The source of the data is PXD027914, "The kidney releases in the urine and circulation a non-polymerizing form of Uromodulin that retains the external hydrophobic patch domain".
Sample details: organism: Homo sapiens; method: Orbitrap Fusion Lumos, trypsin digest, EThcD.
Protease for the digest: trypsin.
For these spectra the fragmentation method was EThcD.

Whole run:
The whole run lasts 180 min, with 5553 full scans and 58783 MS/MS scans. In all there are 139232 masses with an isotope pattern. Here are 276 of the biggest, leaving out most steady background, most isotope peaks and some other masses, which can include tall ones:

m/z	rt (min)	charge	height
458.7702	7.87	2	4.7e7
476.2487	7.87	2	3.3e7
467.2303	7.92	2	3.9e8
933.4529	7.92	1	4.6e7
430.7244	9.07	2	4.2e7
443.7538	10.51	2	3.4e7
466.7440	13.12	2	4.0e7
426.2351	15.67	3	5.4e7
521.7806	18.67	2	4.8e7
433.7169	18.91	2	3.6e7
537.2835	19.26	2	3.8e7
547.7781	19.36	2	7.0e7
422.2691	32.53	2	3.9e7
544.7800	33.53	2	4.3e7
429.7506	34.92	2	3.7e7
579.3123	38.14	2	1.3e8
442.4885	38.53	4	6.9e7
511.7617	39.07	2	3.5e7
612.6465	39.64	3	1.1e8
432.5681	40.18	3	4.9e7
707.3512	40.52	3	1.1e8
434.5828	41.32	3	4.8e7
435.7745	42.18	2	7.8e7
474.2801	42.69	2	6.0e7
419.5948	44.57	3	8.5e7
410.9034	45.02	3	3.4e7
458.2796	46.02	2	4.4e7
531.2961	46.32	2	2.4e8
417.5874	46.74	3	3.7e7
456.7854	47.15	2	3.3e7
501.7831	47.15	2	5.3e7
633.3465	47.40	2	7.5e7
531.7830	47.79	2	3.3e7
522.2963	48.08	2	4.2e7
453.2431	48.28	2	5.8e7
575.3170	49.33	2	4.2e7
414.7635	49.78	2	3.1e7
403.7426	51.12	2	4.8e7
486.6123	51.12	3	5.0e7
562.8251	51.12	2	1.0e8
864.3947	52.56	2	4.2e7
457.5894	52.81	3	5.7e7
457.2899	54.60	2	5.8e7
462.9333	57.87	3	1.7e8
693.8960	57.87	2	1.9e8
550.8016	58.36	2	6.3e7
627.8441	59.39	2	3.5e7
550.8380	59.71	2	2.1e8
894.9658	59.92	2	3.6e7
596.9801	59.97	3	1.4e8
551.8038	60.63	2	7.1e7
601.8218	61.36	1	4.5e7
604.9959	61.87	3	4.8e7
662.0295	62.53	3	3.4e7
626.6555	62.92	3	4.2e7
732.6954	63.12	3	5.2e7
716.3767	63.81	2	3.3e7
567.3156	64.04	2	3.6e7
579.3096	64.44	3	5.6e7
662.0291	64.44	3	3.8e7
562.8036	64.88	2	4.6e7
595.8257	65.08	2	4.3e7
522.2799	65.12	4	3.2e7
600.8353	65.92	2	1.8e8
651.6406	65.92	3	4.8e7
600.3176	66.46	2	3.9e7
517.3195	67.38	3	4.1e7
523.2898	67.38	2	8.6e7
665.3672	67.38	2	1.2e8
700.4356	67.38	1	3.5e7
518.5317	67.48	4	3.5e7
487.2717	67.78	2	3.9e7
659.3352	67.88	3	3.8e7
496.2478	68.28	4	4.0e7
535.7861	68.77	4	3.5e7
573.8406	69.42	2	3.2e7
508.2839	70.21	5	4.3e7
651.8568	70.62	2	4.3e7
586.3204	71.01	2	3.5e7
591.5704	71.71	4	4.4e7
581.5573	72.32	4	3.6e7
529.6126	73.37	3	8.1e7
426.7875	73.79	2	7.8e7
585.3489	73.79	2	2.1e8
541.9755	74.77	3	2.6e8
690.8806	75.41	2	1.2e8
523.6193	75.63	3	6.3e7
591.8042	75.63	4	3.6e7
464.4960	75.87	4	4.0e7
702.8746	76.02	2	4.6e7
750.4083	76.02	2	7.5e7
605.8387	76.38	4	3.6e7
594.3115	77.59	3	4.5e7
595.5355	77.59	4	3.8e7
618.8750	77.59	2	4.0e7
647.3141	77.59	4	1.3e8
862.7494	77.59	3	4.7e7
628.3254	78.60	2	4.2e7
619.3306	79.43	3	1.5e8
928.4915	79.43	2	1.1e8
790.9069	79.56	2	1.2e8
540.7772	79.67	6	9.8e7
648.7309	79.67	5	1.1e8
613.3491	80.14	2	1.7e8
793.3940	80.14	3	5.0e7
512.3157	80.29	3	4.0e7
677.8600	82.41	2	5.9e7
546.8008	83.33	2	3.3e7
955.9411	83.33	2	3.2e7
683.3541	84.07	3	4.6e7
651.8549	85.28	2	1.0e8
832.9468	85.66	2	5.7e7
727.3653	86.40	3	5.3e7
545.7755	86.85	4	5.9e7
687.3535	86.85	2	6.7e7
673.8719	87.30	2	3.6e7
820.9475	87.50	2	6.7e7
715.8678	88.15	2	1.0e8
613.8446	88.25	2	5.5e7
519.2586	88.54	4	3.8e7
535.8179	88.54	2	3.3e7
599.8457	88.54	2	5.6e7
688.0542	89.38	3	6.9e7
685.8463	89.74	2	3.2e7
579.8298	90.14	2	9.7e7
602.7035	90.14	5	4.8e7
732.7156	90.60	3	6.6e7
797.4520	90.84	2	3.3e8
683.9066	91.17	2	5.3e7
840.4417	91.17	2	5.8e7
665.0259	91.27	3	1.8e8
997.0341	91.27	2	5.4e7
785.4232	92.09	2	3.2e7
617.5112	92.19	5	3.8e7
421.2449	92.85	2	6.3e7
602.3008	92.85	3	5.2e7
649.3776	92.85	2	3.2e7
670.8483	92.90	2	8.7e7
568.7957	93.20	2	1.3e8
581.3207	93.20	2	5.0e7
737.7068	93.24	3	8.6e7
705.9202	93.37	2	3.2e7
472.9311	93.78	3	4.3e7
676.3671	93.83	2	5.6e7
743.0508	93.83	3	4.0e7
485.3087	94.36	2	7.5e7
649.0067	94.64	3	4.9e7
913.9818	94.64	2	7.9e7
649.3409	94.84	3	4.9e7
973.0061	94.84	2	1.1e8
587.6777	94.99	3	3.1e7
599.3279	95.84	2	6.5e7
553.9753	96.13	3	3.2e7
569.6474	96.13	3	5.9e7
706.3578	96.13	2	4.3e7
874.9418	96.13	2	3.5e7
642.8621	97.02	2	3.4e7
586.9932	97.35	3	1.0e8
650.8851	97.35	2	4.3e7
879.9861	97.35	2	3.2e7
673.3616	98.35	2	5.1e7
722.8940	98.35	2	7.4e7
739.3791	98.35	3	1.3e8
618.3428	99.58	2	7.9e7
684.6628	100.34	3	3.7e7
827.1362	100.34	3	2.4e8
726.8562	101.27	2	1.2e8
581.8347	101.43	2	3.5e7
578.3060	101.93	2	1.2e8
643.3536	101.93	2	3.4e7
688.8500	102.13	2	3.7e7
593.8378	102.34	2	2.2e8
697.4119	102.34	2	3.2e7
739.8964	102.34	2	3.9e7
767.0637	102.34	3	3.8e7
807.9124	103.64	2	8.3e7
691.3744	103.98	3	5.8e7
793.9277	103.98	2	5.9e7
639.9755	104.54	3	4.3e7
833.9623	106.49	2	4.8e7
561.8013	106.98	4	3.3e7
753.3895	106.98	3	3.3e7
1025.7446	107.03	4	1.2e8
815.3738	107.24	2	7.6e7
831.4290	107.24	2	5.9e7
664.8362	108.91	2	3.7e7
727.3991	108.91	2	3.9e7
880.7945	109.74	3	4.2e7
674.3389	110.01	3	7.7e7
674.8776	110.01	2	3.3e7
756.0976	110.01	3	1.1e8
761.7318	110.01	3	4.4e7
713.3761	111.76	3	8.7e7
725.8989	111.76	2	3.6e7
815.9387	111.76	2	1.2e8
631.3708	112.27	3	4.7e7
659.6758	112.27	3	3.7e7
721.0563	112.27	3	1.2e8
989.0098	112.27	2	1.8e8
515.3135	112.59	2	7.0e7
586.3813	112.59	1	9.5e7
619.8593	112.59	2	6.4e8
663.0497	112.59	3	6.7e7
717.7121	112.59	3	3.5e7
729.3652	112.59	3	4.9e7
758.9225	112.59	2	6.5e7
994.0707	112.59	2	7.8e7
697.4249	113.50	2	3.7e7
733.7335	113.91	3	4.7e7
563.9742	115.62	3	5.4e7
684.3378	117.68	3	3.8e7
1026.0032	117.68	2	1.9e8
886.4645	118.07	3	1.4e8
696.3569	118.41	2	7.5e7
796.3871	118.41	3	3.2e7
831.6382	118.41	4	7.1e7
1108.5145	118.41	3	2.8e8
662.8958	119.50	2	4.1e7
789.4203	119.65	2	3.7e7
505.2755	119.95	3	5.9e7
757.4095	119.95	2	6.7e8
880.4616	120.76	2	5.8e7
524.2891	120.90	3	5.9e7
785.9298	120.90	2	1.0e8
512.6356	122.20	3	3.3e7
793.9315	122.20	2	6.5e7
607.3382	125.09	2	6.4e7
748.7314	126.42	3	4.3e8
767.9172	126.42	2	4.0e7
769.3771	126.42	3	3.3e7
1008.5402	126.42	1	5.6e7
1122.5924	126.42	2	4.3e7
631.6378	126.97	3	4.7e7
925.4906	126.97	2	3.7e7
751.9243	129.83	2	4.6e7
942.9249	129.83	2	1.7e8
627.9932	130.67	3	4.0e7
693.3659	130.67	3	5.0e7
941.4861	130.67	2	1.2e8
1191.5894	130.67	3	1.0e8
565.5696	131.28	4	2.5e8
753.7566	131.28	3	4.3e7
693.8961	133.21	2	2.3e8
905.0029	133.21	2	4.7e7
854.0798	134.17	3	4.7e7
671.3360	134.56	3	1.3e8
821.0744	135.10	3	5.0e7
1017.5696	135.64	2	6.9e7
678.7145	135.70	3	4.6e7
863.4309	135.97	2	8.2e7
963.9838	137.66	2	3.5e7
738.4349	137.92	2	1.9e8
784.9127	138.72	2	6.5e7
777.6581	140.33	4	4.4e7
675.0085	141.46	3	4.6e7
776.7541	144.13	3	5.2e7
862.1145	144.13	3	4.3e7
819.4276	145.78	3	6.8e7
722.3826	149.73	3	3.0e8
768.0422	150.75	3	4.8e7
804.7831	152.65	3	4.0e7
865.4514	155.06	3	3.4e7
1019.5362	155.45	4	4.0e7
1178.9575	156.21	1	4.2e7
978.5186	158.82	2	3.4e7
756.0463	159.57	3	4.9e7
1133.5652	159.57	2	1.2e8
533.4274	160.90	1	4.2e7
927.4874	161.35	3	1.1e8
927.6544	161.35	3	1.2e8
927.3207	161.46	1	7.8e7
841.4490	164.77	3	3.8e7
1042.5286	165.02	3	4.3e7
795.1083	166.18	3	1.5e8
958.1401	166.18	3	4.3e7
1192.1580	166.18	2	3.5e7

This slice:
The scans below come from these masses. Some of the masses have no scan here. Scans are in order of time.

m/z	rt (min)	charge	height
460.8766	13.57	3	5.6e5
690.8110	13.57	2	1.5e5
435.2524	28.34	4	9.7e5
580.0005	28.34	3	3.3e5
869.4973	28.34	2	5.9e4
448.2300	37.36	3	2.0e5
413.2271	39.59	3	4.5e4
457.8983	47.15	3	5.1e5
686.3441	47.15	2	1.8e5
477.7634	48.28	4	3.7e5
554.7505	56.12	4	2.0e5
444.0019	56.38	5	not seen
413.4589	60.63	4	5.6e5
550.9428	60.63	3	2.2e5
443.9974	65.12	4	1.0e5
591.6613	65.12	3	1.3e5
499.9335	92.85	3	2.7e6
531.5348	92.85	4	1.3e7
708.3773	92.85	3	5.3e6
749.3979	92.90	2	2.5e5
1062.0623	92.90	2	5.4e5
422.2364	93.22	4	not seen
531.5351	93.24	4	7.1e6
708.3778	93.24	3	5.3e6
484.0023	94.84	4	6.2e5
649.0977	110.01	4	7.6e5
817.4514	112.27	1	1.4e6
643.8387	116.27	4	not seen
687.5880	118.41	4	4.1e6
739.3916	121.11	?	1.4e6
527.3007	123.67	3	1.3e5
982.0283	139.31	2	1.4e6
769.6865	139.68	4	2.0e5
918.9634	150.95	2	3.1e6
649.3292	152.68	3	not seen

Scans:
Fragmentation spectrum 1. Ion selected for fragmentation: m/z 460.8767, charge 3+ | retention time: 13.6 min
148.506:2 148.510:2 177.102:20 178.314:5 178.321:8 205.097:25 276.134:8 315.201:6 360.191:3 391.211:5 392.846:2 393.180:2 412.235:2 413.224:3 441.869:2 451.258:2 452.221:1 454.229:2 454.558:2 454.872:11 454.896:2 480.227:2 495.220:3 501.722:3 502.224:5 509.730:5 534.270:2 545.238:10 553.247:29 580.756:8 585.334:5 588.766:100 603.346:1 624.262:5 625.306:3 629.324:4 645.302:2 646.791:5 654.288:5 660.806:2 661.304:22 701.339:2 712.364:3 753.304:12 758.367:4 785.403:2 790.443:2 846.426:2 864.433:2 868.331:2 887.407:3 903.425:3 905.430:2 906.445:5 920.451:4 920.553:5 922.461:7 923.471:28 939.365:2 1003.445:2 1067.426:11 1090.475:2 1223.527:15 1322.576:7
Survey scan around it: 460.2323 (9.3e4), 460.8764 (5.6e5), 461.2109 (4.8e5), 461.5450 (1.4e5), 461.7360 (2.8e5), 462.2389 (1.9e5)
Best match: GFASDEEDAQRR
Confidence in the match: 99%
Matched peaks: 903.425 y7; 452.221 y7(2+); 509.730 y8(2+); 553.247 y9(2+); 588.766 y10(2+); 392.846 y10(3+); 441.869 y11(3+); 315.201 z2; 629.324 z5; 758.367 z6; 887.407 z7; 501.722 z8(2+); 545.238 z9(2+); 580.756 z10(2+); 654.288 z11(2+); 205.097 b2; 276.134 b3; 495.220 c5; 624.262 c6; 753.304 c7; 868.331 c8; 939.365 c9; 1067.426 c10; 1223.527 c11; 1003.445 z8+H; 1090.475 z9+H; 177.102 a2; 454.872 parent-H2O(3+); 393.180 y10(3+) M+1

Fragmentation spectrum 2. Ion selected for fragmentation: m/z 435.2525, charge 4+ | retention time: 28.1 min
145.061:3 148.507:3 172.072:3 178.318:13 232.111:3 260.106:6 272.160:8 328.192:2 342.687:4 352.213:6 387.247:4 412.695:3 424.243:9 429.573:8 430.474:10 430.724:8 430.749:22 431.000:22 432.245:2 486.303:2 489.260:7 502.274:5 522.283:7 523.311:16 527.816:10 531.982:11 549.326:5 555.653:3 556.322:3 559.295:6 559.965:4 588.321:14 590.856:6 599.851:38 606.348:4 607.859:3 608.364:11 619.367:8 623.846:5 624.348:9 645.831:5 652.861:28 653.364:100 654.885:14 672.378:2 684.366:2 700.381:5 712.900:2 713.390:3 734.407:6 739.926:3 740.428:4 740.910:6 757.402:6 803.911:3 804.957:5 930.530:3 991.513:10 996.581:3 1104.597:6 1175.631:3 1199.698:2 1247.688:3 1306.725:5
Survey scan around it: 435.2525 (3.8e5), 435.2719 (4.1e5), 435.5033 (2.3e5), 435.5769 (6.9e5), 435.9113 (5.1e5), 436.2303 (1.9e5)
Best match: GSVKPNTPVVAIGADGKK
Confidence in the match: 99%
Matched peaks: 527.816 y11(2+); 352.213 y11(3+); 531.982 y16(3+); 502.274 z5; 559.295 z6; 672.378 z7; 739.926 z15(2+); 555.653 z17(3+); 145.061 b2; 684.366 b7; 342.687 b7(2+); 486.303 c5; 996.581 c10; 590.856 c12(2+); 619.367 c13(2+); 654.885 c14(2+); 740.910 c16(2+); 804.957 c17(2+); 432.245 z4+H; 700.381 c7-H; 430.749 parent-H2O(4+); 431.000 parent-NH3(4+); 740.428 z15(2+) M+1

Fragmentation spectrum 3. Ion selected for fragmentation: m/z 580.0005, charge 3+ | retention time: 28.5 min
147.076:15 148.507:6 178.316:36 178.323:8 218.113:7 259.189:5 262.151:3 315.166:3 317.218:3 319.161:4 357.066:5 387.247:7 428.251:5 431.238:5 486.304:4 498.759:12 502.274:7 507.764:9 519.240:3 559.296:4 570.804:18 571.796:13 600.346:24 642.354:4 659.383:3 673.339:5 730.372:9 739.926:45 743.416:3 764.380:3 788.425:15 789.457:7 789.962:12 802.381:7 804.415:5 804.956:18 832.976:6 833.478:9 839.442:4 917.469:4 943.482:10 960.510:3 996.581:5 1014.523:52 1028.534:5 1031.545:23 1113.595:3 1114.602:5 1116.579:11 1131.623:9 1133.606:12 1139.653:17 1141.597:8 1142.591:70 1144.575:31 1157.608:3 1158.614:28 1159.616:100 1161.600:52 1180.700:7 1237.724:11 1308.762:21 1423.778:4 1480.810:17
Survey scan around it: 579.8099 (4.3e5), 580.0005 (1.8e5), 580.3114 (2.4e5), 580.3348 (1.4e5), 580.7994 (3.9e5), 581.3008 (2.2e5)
The same neutral mass as scan 2, at another charge and at about the same time. Shared peaks include that scan's c5, c10, c17(2+), z5, z6 and z15(2+).
Best match: GSVKPNTPVVAIGADGKK
Confidence in the match: 99%
Matched peaks: 259.189 z2; 431.238 z4; 502.274 z5; 559.296 z6; 743.416 z8; 1139.653 z12; 739.926 z15(2+); 789.457 z16(2+); 832.976 z17(2+); 486.304 c5; 600.346 c6; 996.581 c10; 1180.700 c12; 1237.724 c13; 1308.762 c14; 1423.778 c15; 1480.810 c16; 804.956 c17(2+); 317.218 z3+H; 789.962 z16(2+) M+1; 833.478 z17(2+) M+1

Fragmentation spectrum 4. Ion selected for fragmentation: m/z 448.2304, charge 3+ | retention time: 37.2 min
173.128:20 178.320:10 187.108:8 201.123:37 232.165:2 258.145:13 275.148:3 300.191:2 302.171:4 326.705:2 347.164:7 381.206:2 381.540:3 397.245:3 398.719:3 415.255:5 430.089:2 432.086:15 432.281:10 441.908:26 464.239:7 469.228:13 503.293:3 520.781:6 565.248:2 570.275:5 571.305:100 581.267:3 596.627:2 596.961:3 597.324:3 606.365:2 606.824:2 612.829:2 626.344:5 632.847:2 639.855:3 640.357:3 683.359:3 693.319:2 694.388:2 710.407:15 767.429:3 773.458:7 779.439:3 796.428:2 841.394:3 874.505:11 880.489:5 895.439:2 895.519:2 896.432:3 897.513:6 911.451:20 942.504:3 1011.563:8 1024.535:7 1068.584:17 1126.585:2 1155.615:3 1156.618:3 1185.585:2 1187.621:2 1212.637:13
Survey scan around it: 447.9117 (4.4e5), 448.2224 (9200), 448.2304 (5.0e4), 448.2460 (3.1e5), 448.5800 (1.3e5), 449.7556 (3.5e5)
Best match: TIRDLYYENR
Confidence in the match: 90%
Matched peaks: 581.267 y4; 565.248 z4; 841.394 z6; 232.165 c2; 503.293 c4; 779.439 c6; 942.504 c7; 1185.585 c9

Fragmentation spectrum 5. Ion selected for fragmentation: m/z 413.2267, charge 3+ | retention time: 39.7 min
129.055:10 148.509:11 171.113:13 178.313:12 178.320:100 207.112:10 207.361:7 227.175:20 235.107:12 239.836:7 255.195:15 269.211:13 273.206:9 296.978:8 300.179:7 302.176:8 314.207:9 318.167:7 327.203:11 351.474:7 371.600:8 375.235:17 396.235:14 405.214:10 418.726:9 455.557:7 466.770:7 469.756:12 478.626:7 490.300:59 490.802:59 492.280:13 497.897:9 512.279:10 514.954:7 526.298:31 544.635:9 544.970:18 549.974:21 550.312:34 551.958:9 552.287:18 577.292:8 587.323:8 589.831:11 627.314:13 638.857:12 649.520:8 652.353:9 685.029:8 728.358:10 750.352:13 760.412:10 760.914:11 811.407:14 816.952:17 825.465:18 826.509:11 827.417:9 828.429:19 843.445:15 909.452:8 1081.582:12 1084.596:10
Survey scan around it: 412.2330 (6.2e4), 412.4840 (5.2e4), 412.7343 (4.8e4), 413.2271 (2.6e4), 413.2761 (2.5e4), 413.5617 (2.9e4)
Best match: unassigned

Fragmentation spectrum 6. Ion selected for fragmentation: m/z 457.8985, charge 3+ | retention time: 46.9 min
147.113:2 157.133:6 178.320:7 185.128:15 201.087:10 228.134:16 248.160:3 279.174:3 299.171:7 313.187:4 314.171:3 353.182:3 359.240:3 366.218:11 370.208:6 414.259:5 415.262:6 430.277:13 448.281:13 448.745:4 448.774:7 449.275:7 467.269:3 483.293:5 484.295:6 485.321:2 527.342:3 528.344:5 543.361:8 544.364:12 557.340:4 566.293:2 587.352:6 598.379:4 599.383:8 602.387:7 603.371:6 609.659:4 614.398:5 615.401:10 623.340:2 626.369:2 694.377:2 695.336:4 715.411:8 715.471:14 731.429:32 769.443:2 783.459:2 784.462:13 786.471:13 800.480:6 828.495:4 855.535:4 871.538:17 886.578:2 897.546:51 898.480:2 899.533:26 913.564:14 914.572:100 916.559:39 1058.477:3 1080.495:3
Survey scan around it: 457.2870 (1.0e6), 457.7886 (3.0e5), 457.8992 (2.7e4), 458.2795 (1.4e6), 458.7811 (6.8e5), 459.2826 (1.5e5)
Best match: FKDASEAYEALK
Confidence in the match: 90%
Matched peaks: 147.113 y1; 623.340 y5; 694.377 y6; 1080.495 z10; 566.293 c5; 695.336 c6; 1058.477 c9
Probably co-isolated: INAAIAAIR, charge 2, m/z 456.79; its peaks: 228.134 b2; 299.171 b3; 359.240 y3; 370.208 b4; 430.277 y4; 483.293 b5; 543.361 y5; 614.398 y6

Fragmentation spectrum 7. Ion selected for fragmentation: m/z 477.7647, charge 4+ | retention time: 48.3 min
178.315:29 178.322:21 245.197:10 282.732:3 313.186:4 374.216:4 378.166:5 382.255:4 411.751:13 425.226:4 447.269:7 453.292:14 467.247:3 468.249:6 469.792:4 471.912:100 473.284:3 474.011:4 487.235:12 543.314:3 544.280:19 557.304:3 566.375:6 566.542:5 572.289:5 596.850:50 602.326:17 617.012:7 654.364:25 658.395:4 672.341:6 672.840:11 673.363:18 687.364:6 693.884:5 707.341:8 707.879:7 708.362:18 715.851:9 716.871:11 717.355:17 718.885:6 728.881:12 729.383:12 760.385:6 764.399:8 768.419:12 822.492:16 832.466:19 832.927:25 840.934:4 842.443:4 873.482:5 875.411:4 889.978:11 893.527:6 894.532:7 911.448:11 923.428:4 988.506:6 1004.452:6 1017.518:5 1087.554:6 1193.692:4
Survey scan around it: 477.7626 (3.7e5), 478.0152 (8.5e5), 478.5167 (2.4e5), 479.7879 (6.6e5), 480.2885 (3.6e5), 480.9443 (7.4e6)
Best match: VKHALQGAALWDEVKDK
Confidence in the match: 99%
Matched peaks: 840.934 y15(2+); 374.216 z3; 473.284 z4; 602.326 z5; 717.355 z6; 1087.554 z9; 544.280 z9(2+); 672.341 z12(2+); 728.881 z13(2+); 764.399 z14(2+); 832.927 z15(2+); 245.197 c2; 382.255 c3; 453.292 c4; 566.375 c5; 822.492 c8; 411.751 c8(2+); 893.527 c9; 447.269 c9(2+); 596.850 c11(2+); 654.364 c12(2+); 718.885 c13(2+); 768.419 c14(2+); 832.466 c15(2+); 889.978 c16(2+); 1017.518 z8+H; 313.186 int. ALQ; 729.383 z13(2+) M+1

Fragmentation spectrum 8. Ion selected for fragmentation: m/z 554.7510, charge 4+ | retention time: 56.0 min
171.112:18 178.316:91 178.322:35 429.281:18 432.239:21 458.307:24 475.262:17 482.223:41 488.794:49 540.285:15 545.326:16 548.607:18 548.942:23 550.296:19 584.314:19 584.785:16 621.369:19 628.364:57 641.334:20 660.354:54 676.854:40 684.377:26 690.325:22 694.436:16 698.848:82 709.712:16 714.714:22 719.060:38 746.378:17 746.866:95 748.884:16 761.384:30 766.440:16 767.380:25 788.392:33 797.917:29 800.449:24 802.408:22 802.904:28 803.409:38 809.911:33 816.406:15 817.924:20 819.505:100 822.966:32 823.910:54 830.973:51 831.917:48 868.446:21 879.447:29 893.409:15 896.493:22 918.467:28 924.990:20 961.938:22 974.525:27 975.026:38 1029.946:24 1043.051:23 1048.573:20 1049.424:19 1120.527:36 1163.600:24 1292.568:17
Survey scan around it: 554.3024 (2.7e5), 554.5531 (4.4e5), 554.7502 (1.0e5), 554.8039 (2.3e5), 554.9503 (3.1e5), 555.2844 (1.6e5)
Best match: YDHREDTDYYSHAGALFR
Confidence in the match: 60%
Matched peaks: 584.785 z10(2+); 1049.424 c8; 1029.946 c17(2+)

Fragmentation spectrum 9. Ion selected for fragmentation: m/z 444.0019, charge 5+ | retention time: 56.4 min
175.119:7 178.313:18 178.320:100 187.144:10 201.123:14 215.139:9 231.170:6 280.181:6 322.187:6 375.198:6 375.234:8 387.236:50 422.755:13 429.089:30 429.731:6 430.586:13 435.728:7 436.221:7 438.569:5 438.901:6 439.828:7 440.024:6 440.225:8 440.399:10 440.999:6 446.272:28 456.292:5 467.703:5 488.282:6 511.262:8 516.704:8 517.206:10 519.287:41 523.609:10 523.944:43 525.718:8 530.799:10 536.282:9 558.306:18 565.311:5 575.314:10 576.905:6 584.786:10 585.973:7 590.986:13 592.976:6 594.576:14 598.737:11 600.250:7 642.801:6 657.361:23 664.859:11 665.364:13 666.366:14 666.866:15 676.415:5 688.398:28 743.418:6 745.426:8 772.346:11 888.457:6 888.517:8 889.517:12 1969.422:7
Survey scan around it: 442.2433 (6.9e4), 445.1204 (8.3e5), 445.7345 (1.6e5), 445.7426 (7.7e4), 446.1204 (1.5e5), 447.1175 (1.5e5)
Best match: YDHREDTDYYSHAGALFR
Confidence in the match: 90%
Matched peaks: 175.119 y1; 322.187 y2; 429.731 y8(2+); 511.262 y9(2+); 584.786 z10(2+); 516.704 b8(2+); 594.576 b15(3+); 467.703 c7(2+); 600.250 c15(3+); 440.399 parent-H2O(5+); 517.206 b8(2+) M+1

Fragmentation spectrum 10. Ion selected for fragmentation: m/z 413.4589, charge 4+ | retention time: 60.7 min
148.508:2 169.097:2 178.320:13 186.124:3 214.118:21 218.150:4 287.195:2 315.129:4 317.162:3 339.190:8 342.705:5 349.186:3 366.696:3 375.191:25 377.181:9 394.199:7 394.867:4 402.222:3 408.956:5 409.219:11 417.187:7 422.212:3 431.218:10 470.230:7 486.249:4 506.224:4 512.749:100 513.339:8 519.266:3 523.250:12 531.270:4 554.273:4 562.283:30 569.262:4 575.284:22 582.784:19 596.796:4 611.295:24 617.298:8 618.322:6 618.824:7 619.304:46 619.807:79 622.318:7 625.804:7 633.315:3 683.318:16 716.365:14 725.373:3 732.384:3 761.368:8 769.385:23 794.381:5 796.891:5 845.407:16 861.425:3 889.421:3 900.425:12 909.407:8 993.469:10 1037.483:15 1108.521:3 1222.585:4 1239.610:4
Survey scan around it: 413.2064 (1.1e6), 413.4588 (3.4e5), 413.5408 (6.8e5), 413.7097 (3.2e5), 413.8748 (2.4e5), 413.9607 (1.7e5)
Best match: FDHLTYDEVLDRK
Confidence in the match: 90%
Matched peaks: 519.266 y8(2+); 287.195 z2; 402.222 z3; 618.322 z10(2+); 617.298 b10(2+); 417.187 c3; 794.381 c6; 909.407 c7; 569.262 c9(2+); 625.804 c10(2+); 683.318 c11(2+); 761.368 c12(2+); 408.956 parent-H2O(4+); 618.824 z10(2+) M+1

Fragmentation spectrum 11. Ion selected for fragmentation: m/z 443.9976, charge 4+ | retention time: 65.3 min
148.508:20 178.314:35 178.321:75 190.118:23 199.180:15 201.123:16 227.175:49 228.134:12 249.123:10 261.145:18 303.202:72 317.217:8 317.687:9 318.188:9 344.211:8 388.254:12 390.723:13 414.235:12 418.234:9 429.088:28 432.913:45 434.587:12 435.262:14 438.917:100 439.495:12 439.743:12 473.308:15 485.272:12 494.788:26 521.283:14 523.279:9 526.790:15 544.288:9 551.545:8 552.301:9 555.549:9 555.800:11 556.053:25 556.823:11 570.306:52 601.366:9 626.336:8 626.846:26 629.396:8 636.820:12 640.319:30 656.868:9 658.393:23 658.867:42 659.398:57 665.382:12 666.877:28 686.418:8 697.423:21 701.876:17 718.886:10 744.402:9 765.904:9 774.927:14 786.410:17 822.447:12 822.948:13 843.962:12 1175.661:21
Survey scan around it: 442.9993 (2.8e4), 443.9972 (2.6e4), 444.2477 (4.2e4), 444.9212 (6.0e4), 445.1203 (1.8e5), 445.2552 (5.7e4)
Best match: AHLAQISLHDGELAGLK
Confidence in the match: 99%
Matched peaks: 317.217 y3; 388.254 y4; 526.790 y10(2+); 570.306 y11(2+); 626.846 y12(2+); 418.234 y12(3+); 786.410 z8; 774.927 z15(2+); 521.283 b5; 261.145 b5(2+); 317.687 b6(2+); 636.820 b12(2+); 494.788 c9(2+); 552.301 c10(2+); 701.876 c13(2+); 765.904 c15(2+); 822.447 c16(2+); 439.495 parent-H2O(4+); 439.743 parent-NH3(4+); 822.948 c16(2+) M+1

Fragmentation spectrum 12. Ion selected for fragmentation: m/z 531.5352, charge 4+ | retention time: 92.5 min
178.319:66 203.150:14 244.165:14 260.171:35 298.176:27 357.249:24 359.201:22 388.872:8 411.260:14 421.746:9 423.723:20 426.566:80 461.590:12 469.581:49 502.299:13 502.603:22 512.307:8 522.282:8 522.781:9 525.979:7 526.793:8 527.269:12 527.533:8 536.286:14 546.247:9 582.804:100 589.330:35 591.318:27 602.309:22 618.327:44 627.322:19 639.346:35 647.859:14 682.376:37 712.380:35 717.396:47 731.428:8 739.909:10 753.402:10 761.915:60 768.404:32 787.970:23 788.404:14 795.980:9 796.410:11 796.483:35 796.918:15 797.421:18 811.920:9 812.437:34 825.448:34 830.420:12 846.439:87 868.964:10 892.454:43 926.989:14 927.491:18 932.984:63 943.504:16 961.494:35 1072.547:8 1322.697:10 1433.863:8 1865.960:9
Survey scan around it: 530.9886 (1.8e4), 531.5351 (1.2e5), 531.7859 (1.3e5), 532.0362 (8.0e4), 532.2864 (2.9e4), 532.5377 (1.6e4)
Best match: KGGEISHVLNEIEVTC[Carbamidomethyl]LPK
Confidence in the match: 99%
Matched peaks: 244.165 y2; 357.249 y3; 618.327 y5; 717.396 y6; 359.201 y6(2+); 846.439 y7; 423.723 y7(2+); 602.309 z5; 830.420 z7; 943.504 z8; 1072.547 z9; 768.404 z13(2+); 811.920 z14(2+); 932.984 z16(2+); 961.494 z17(2+); 582.804 b11(2+); 388.872 b11(3+); 639.346 b12(2+); 426.566 b12(3+); 469.581 b13(3+); 753.402 b14(2+); 502.603 b14(3+); 536.286 b15(3+); 627.322 b17(3+); 203.150 c2; 260.171 c3; 502.299 c5; 589.330 c6; 526.793 c10(2+); 591.318 c11(2+); 647.859 c12(2+); 712.380 c13(2+); 761.915 c14(2+); 812.437 c15(2+); 892.454 c16(2+); 1865.960 z16+H

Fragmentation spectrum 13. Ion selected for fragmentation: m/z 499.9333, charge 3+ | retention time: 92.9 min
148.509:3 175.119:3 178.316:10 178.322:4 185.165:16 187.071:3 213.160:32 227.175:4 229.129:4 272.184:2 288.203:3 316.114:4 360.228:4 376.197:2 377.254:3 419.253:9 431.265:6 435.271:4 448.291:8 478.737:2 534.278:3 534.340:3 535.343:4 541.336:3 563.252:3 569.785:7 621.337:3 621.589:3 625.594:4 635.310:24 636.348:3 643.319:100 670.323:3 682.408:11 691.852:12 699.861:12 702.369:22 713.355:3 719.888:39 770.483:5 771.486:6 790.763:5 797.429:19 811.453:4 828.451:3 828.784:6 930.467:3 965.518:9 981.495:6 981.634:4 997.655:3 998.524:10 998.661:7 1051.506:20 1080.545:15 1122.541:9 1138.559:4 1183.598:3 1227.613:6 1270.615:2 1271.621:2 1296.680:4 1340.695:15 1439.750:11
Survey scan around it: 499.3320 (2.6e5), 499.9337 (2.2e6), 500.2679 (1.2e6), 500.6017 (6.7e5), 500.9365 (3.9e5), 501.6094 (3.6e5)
Best match: VLFAHPDAPDFLR
Confidence in the match: 99%
Matched peaks: 175.119 y1; 288.203 y2; 435.271 y3; 930.467 y8; 1138.559 y10; 569.785 y10(2+); 643.319 y11(2+); 699.861 y12(2+); 272.184 z2; 419.253 z3; 534.278 z4; 702.369 z6; 1051.506 z9; 1122.541 z10; 635.310 z11(2+); 691.852 z12(2+); 213.160 b2; 360.228 b3; 431.265 b4; 377.254 c3; 448.291 c4; 682.408 c6; 797.429 c7; 965.518 c9; 1080.545 c10; 1227.613 c11; 1340.695 c12; 1270.615 z11+H; 185.165 a2; 187.071 int. DA; 1271.621 z11+H M+1

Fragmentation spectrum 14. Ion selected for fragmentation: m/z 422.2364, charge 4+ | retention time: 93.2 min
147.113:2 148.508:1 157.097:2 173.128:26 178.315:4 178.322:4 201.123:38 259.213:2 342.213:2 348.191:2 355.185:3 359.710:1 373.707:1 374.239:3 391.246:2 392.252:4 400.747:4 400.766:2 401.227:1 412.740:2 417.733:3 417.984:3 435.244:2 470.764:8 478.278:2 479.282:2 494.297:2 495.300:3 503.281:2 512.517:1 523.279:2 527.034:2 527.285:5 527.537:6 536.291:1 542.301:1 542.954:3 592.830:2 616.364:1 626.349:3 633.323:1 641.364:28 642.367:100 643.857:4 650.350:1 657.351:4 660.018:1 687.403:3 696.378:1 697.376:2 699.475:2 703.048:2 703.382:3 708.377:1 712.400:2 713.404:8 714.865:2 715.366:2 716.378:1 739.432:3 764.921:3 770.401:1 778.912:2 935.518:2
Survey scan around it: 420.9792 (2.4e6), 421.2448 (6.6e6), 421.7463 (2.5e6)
Best match: LKDEFLATLTHELR
Confidence in the match: 99%
Matched peaks: 435.244 y7(2+); 470.764 y8(2+); 401.227 z3; 592.830 z10(2+); 657.351 z11(2+); 714.865 z12(2+); 778.912 z13(2+); 633.323 b5; 373.707 b6(2+); 259.213 c2; 374.239 c3; 503.281 c4; 650.350 c5; 935.518 c8; 643.857 c11(2+); 708.377 c12(2+); 764.921 c13(2+); 536.291 y4-H2O; 715.366 z12(2+) M+1

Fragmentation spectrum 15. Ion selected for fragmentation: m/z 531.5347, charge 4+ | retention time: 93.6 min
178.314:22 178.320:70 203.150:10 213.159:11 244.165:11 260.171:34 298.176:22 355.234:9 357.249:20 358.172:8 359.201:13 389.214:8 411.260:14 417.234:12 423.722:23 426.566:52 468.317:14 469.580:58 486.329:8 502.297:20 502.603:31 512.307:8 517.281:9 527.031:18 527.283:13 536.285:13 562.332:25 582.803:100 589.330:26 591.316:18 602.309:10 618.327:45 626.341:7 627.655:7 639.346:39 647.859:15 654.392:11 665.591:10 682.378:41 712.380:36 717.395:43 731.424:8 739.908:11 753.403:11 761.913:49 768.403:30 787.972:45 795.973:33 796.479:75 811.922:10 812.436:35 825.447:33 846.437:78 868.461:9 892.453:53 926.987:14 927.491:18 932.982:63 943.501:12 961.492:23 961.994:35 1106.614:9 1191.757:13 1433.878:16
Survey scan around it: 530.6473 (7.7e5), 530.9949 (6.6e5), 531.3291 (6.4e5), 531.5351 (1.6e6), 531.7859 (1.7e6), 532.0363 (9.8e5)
Same precursor as scan 12. Shared peaks include scan 12's y7, y7(2+), z5, z8, z13(2+), z14(2+), z16(2+) and z17(2+).
Best match: KGGEISHVLNEIEVTC[Carbamidomethyl]LPK
Confidence in the match: 99%
Matched peaks: 244.165 y2; 357.249 y3; 517.281 y4; 618.327 y5; 717.395 y6; 359.201 y6(2+); 846.437 y7; 423.722 y7(2+); 602.309 z5; 943.501 z8; 768.403 z13(2+); 811.922 z14(2+); 868.461 z15(2+); 932.982 z16(2+); 961.492 z17(2+); 582.803 b11(2+); 639.346 b12(2+); 426.566 b12(3+); 469.580 b13(3+); 753.403 b14(2+); 502.603 b14(3+); 536.285 b15(3+); 203.150 c2; 260.171 c3; 389.214 c4; 502.297 c5; 589.330 c6; 591.316 c11(2+); 647.859 c12(2+); 712.380 c13(2+); 761.913 c14(2+); 812.436 c15(2+); 892.453 c16(2+); 527.031 parent-H2O(4+); 213.159 int. VL; 527.283 parent-H2O(4+) M+1; 961.994 z17(2+) M+1

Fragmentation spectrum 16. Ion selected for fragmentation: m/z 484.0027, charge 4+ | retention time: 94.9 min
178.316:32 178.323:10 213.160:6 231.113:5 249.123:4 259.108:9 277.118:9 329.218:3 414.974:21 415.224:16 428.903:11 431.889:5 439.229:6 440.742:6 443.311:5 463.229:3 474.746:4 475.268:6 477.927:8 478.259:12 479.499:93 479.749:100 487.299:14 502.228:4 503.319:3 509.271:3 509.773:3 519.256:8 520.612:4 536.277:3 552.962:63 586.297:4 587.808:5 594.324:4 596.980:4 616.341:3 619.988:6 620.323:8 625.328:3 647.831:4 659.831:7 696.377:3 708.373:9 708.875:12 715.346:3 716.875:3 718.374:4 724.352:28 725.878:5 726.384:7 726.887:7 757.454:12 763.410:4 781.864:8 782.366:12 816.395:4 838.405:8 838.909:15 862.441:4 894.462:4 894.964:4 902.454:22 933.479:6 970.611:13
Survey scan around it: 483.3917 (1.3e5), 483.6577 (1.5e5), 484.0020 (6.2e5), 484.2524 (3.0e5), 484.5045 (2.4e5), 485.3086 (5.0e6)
Best match: EFPQFPAVHTFEDLKK
Confidence in the match: 99%
Matched peaks: 503.319 y4; 440.742 y7(2+); 509.271 y8(2+); 594.324 y10(2+); 428.903 y11(3+); 477.927 y12(3+); 520.612 y13(3+); 552.962 y14(3+); 414.974 y14(4+); 487.299 z4; 616.341 z5; 763.410 z6; 708.373 z12(2+); 894.462 z15(2+); 277.118 b2; 502.228 b4; 519.256 c4; 933.479 c8; 586.297 c10(2+); 659.831 c11(2+); 724.352 c12(2+); 781.864 c13(2+); 838.405 c14(2+); 902.454 c15(2+); 259.108 b2-H2O; 249.123 a2; 479.499 parent-H2O(4+); 479.749 parent-NH3(4+); 415.224 y14(4+) M+1; 478.259 y12(3+) M+1; 509.773 y8(2+) M+1; 708.875 z12(2+) M+1; 782.366 c13(2+) M+1; 838.909 c14(2+) M+1; 894.964 z15(2+) M+1

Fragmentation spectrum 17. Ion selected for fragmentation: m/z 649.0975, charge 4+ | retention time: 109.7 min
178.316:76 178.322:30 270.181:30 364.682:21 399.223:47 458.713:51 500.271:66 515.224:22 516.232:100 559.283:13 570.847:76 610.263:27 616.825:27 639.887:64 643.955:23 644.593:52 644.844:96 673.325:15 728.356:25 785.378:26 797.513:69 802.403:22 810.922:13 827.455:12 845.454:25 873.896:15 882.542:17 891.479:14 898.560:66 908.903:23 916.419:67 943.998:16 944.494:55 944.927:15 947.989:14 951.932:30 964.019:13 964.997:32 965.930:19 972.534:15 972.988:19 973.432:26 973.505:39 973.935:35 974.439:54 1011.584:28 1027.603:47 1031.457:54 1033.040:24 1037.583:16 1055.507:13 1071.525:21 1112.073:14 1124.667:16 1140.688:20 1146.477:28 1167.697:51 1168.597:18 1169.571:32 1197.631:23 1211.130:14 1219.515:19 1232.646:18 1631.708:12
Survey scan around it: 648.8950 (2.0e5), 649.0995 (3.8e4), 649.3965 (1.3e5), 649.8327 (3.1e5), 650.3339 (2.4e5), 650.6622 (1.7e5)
Best match: VGTVIDPDMRDELHVTVVATGLGAK
Confidence in the match: 90%
Matched peaks: 1211.130 z23(2+); 673.325 c12(2+); 947.989 c17(2+); 1033.040 c19(2+); 1112.073 c21(2+); 1232.646 c24(2+); 644.593 parent-H2O(4+); 644.844 parent-NH3(4+)
Probably co-isolated: AEGAVNSVGMPDDWANWK, charge 3, m/z 649.63; its peaks: 728.356 b8; 785.378 b9; 916.419 b10; 1031.457 y8; 1219.515 y10

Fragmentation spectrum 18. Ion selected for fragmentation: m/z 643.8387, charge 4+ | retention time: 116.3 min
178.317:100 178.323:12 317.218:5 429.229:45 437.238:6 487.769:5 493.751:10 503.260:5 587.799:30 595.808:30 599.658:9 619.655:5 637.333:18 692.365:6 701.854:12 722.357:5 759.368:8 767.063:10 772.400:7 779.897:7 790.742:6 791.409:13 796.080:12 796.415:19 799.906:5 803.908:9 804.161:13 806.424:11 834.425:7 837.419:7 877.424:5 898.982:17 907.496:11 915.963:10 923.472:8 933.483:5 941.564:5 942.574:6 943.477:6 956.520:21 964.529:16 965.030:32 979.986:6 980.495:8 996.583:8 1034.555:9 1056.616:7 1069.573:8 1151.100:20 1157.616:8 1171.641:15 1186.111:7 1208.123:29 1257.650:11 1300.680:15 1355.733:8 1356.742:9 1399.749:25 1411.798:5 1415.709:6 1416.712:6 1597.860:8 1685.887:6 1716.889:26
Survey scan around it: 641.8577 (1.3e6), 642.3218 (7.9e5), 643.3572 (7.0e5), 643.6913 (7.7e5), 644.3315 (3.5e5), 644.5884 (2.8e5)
Best match: SVAQVLEGVRDEVSVMRPPAYNR
Confidence in the match: 99%
Matched peaks: 437.238 y7(2+); 595.808 y10(2+); 923.472 y16(2+); 772.400 y20(3+); 796.080 y21(3+); 429.229 z7(2+); 587.799 z10(2+); 637.333 z11(2+); 701.854 z12(2+); 759.368 z13(2+); 837.419 z14(2+); 979.986 z17(2+); 767.063 z20(3+); 790.742 z21(3+); 1056.616 c10; 1171.641 c11; 1300.680 c12; 1399.749 c13; 1716.889 c16; 1069.573 c20(2+); 1151.100 c21(2+); 1208.123 c22(2+); 796.415 y21(3+) M+1; 980.495 z17(2+) M+1

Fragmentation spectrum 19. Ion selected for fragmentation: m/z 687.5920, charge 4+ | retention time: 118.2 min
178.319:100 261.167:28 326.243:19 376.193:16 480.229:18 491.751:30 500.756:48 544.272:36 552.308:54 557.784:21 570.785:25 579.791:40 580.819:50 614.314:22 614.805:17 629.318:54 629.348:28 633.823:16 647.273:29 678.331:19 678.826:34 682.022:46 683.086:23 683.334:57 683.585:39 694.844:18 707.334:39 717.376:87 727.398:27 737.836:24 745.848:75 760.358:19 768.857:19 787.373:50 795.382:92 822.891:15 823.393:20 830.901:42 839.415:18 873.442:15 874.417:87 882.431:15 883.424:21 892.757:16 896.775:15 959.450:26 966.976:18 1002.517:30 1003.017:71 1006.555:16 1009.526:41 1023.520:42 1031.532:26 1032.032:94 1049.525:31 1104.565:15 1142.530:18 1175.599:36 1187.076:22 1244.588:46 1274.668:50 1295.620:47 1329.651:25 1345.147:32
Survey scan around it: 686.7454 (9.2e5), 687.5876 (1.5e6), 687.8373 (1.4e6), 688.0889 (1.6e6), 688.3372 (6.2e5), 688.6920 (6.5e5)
Best match: SRDALQESLSAVMDNEADELELRR
Confidence in the match: 90%
Matched peaks: 745.848 y12(2+); 795.382 y13(2+); 830.901 y14(2+); 874.417 y15(2+); 557.784 z9(2+); 614.805 z10(2+); 737.836 z12(2+); 787.373 z13(2+); 822.891 z14(2+); 1187.076 z21(2+); 1244.588 z22(2+); 500.756 b9(2+); 544.272 b10(2+); 579.791 b11(2+); 694.844 b13(2+); 261.167 c2; 376.193 c3; 1104.565 c10; 1175.599 c11; 1274.668 c12; 1295.620 c23(2+); 491.751 b9-H2O(2+); 570.785 b11-H2O(2+); 683.086 parent-H2O(4+); 683.334 parent-NH3(4+); 683.585 parent-NH3(4+) M+1; 823.393 z14(2+) M+1

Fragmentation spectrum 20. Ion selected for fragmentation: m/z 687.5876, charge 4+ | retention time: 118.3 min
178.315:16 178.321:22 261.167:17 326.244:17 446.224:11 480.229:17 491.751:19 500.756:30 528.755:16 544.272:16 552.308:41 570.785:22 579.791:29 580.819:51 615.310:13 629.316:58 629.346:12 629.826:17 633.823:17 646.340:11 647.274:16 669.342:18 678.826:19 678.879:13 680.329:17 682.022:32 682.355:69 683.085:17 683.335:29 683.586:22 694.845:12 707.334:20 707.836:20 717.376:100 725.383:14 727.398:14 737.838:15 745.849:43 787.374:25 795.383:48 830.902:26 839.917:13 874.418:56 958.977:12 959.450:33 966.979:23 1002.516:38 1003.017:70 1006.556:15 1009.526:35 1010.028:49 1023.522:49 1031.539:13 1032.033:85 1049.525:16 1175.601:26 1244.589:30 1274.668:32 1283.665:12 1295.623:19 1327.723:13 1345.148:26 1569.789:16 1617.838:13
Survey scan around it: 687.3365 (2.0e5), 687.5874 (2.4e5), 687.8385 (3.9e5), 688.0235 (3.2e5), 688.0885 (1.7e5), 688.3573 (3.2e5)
The same precursor as scan 19 and at about the same time. The peaks in common include that scan's c23(2+), y12(2+), y13(2+), y14(2+), y15(2+), z12(2+), z13(2+) and z22(2+).
Best match: SRDALQESLSAVMDNEADELELRR
Confidence in the match: 90%
Matched peaks: 680.329 y11(2+); 745.849 y12(2+); 795.383 y13(2+); 830.902 y14(2+); 874.418 y15(2+); 737.838 z12(2+); 787.374 z13(2+); 1244.589 z22(2+); 500.756 b9(2+); 544.272 b10(2+); 579.791 b11(2+); 694.845 b13(2+); 261.167 c2; 1175.601 c11; 1274.668 c12; 1295.623 c23(2+); 491.751 b9-H2O(2+); 570.785 b11-H2O(2+); 446.224 c4-H; 683.085 parent-H2O(4+); 683.335 parent-NH3(4+); 683.586 parent-NH3(4+) M+1
Probably co-isolated: LADESIC[Carbamidomethyl]IGPPLATNSYLK, charge 3, m/z 688.02; its peaks: 629.316 b6; 725.383 y6; 959.450 b9; 1006.556 y9

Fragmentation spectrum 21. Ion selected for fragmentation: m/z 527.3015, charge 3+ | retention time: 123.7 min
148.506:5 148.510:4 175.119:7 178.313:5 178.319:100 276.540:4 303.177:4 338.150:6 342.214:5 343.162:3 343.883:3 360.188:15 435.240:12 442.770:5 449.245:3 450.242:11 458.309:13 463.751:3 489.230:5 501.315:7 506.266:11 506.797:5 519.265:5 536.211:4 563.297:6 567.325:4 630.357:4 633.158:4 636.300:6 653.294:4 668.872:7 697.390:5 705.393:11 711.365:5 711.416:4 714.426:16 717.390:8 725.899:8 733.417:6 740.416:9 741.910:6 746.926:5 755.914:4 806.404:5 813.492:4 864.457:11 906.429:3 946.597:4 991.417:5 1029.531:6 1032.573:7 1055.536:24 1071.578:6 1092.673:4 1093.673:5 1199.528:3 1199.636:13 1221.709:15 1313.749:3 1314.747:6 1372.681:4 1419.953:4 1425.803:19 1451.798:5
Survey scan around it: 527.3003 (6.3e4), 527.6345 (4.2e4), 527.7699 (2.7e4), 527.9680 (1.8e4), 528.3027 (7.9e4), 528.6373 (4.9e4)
Best match: LGGDEFAVLLAPLHK
Confidence in the match: 99%
Matched peaks: 705.393 y13(2+); 1092.673 z10; 1221.709 z11; 668.872 z12(2+); 697.390 z13(2+); 343.162 b4; 717.390 b14(2+); 360.188 c4; 489.230 c5; 636.300 c6; 806.404 c8; 1032.573 c10; 1313.749 c13; 725.899 c14(2+); 1093.673 z10+H; 1451.798 z14+H

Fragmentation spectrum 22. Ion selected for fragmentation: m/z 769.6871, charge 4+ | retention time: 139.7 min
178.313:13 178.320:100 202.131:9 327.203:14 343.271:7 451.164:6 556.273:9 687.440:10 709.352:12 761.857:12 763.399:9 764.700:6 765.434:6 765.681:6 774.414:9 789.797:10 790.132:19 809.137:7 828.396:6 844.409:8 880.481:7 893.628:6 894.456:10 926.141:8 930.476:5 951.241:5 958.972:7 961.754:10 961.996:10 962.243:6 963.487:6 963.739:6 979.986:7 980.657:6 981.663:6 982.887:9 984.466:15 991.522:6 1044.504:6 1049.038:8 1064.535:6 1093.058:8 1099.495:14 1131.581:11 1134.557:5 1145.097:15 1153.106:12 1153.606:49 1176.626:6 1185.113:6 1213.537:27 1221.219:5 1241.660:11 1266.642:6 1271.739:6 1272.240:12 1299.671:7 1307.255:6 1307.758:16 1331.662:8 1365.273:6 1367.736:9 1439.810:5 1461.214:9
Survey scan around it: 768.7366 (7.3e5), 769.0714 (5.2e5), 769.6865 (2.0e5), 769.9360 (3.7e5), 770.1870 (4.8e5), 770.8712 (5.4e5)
Best match: LVLRPLIASHKQDIIDLAEQIGTADFAK
Confidence in the match: 90%
Matched peaks: 709.352 y7; 202.131 z2; 1134.557 z11; 1049.038 z19(2+); 1367.736 z25(2+); 789.797 b21(3+); 343.271 c3; 893.628 c8; 980.657 c9; 687.440 c12(2+); 1221.219 c22(2+); 1271.739 c23(2+); 1307.255 c24(2+); 982.887 c27(3+); 765.434 parent-NH3(4+); 765.681 parent-NH3(4+) M+1; 790.132 b21(3+) M+1; 981.663 c9 M+1; 1272.240 c23(2+) M+1; 1307.758 c24(2+) M+1

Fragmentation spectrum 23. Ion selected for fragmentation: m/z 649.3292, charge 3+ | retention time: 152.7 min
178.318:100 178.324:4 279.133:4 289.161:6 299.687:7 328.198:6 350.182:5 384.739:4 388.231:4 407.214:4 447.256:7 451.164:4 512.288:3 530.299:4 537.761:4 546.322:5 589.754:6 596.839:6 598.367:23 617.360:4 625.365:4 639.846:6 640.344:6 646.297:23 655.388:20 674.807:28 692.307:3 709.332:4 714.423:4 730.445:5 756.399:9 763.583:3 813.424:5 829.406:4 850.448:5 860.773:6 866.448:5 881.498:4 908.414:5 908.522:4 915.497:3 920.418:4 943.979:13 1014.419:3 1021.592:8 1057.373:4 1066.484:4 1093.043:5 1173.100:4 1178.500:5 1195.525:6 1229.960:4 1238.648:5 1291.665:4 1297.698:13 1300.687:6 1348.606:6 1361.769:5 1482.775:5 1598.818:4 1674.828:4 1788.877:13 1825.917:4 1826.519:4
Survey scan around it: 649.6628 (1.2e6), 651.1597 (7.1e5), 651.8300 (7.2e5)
Best match: FANDLMDLEELGPLVNR
Confidence in the match: 99%
Matched peaks: 289.161 y2; 388.231 y3; 598.367 y5; 299.687 y5(2+); 655.388 y6; 328.198 y6(2+); 384.739 y7(2+); 881.498 z8; 1238.648 z11; 1482.775 z13; 692.307 b6; 920.418 b8; 1178.500 b10; 1348.606 b12; 350.182 c3; 709.332 c6; 1066.484 c9; 1195.525 c10; 1674.828 c15; 1788.877 c16

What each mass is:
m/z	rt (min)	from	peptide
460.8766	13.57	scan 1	GFASDEEDAQRR
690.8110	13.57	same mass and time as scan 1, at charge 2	GFASDEEDAQRR
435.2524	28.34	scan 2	GSVKPNTPVVAIGADGKK
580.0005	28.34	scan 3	GSVKPNTPVVAIGADGKK
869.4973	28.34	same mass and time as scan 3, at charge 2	GSVKPNTPVVAIGADGKK
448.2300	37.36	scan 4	TIRDLYYENR
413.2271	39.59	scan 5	no label
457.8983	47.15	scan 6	FKDASEAYEALK
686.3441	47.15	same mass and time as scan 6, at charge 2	FKDASEAYEALK
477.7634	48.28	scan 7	VKHALQGAALWDEVKDK
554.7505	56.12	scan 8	YDHREDTDYYSHAGALFR (uncertain)
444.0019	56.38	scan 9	YDHREDTDYYSHAGALFR
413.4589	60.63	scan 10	FDHLTYDEVLDRK
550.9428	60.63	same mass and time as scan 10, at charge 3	FDHLTYDEVLDRK
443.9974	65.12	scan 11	AHLAQISLHDGELAGLK
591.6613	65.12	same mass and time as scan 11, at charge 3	AHLAQISLHDGELAGLK
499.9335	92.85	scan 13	VLFAHPDAPDFLR
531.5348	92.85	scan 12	KGGEISHVLNEIEVTC[Carbamidomethyl]LPK
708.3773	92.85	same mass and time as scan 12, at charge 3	KGGEISHVLNEIEVTC[Carbamidomethyl]LPK
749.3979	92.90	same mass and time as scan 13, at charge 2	VLFAHPDAPDFLR
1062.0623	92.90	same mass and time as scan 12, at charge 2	KGGEISHVLNEIEVTC[Carbamidomethyl]LPK
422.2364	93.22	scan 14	LKDEFLATLTHELR
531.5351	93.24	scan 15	KGGEISHVLNEIEVTC[Carbamidomethyl]LPK
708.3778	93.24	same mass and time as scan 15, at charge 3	KGGEISHVLNEIEVTC[Carbamidomethyl]LPK
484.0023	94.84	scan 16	EFPQFPAVHTFEDLKK
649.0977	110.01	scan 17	VGTVIDPDMRDELHVTVVATGLGAK
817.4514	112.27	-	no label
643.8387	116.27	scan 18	SVAQVLEGVRDEVSVMRPPAYNR
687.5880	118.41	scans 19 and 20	SRDALQESLSAVMDNEADELELRR
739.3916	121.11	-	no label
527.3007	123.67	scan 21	LGGDEFAVLLAPLHK
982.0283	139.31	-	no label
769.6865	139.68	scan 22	LVLRPLIASHKQDIIDLAEQIGTADFAK
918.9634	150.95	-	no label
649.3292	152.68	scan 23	FANDLMDLEELGPLVNR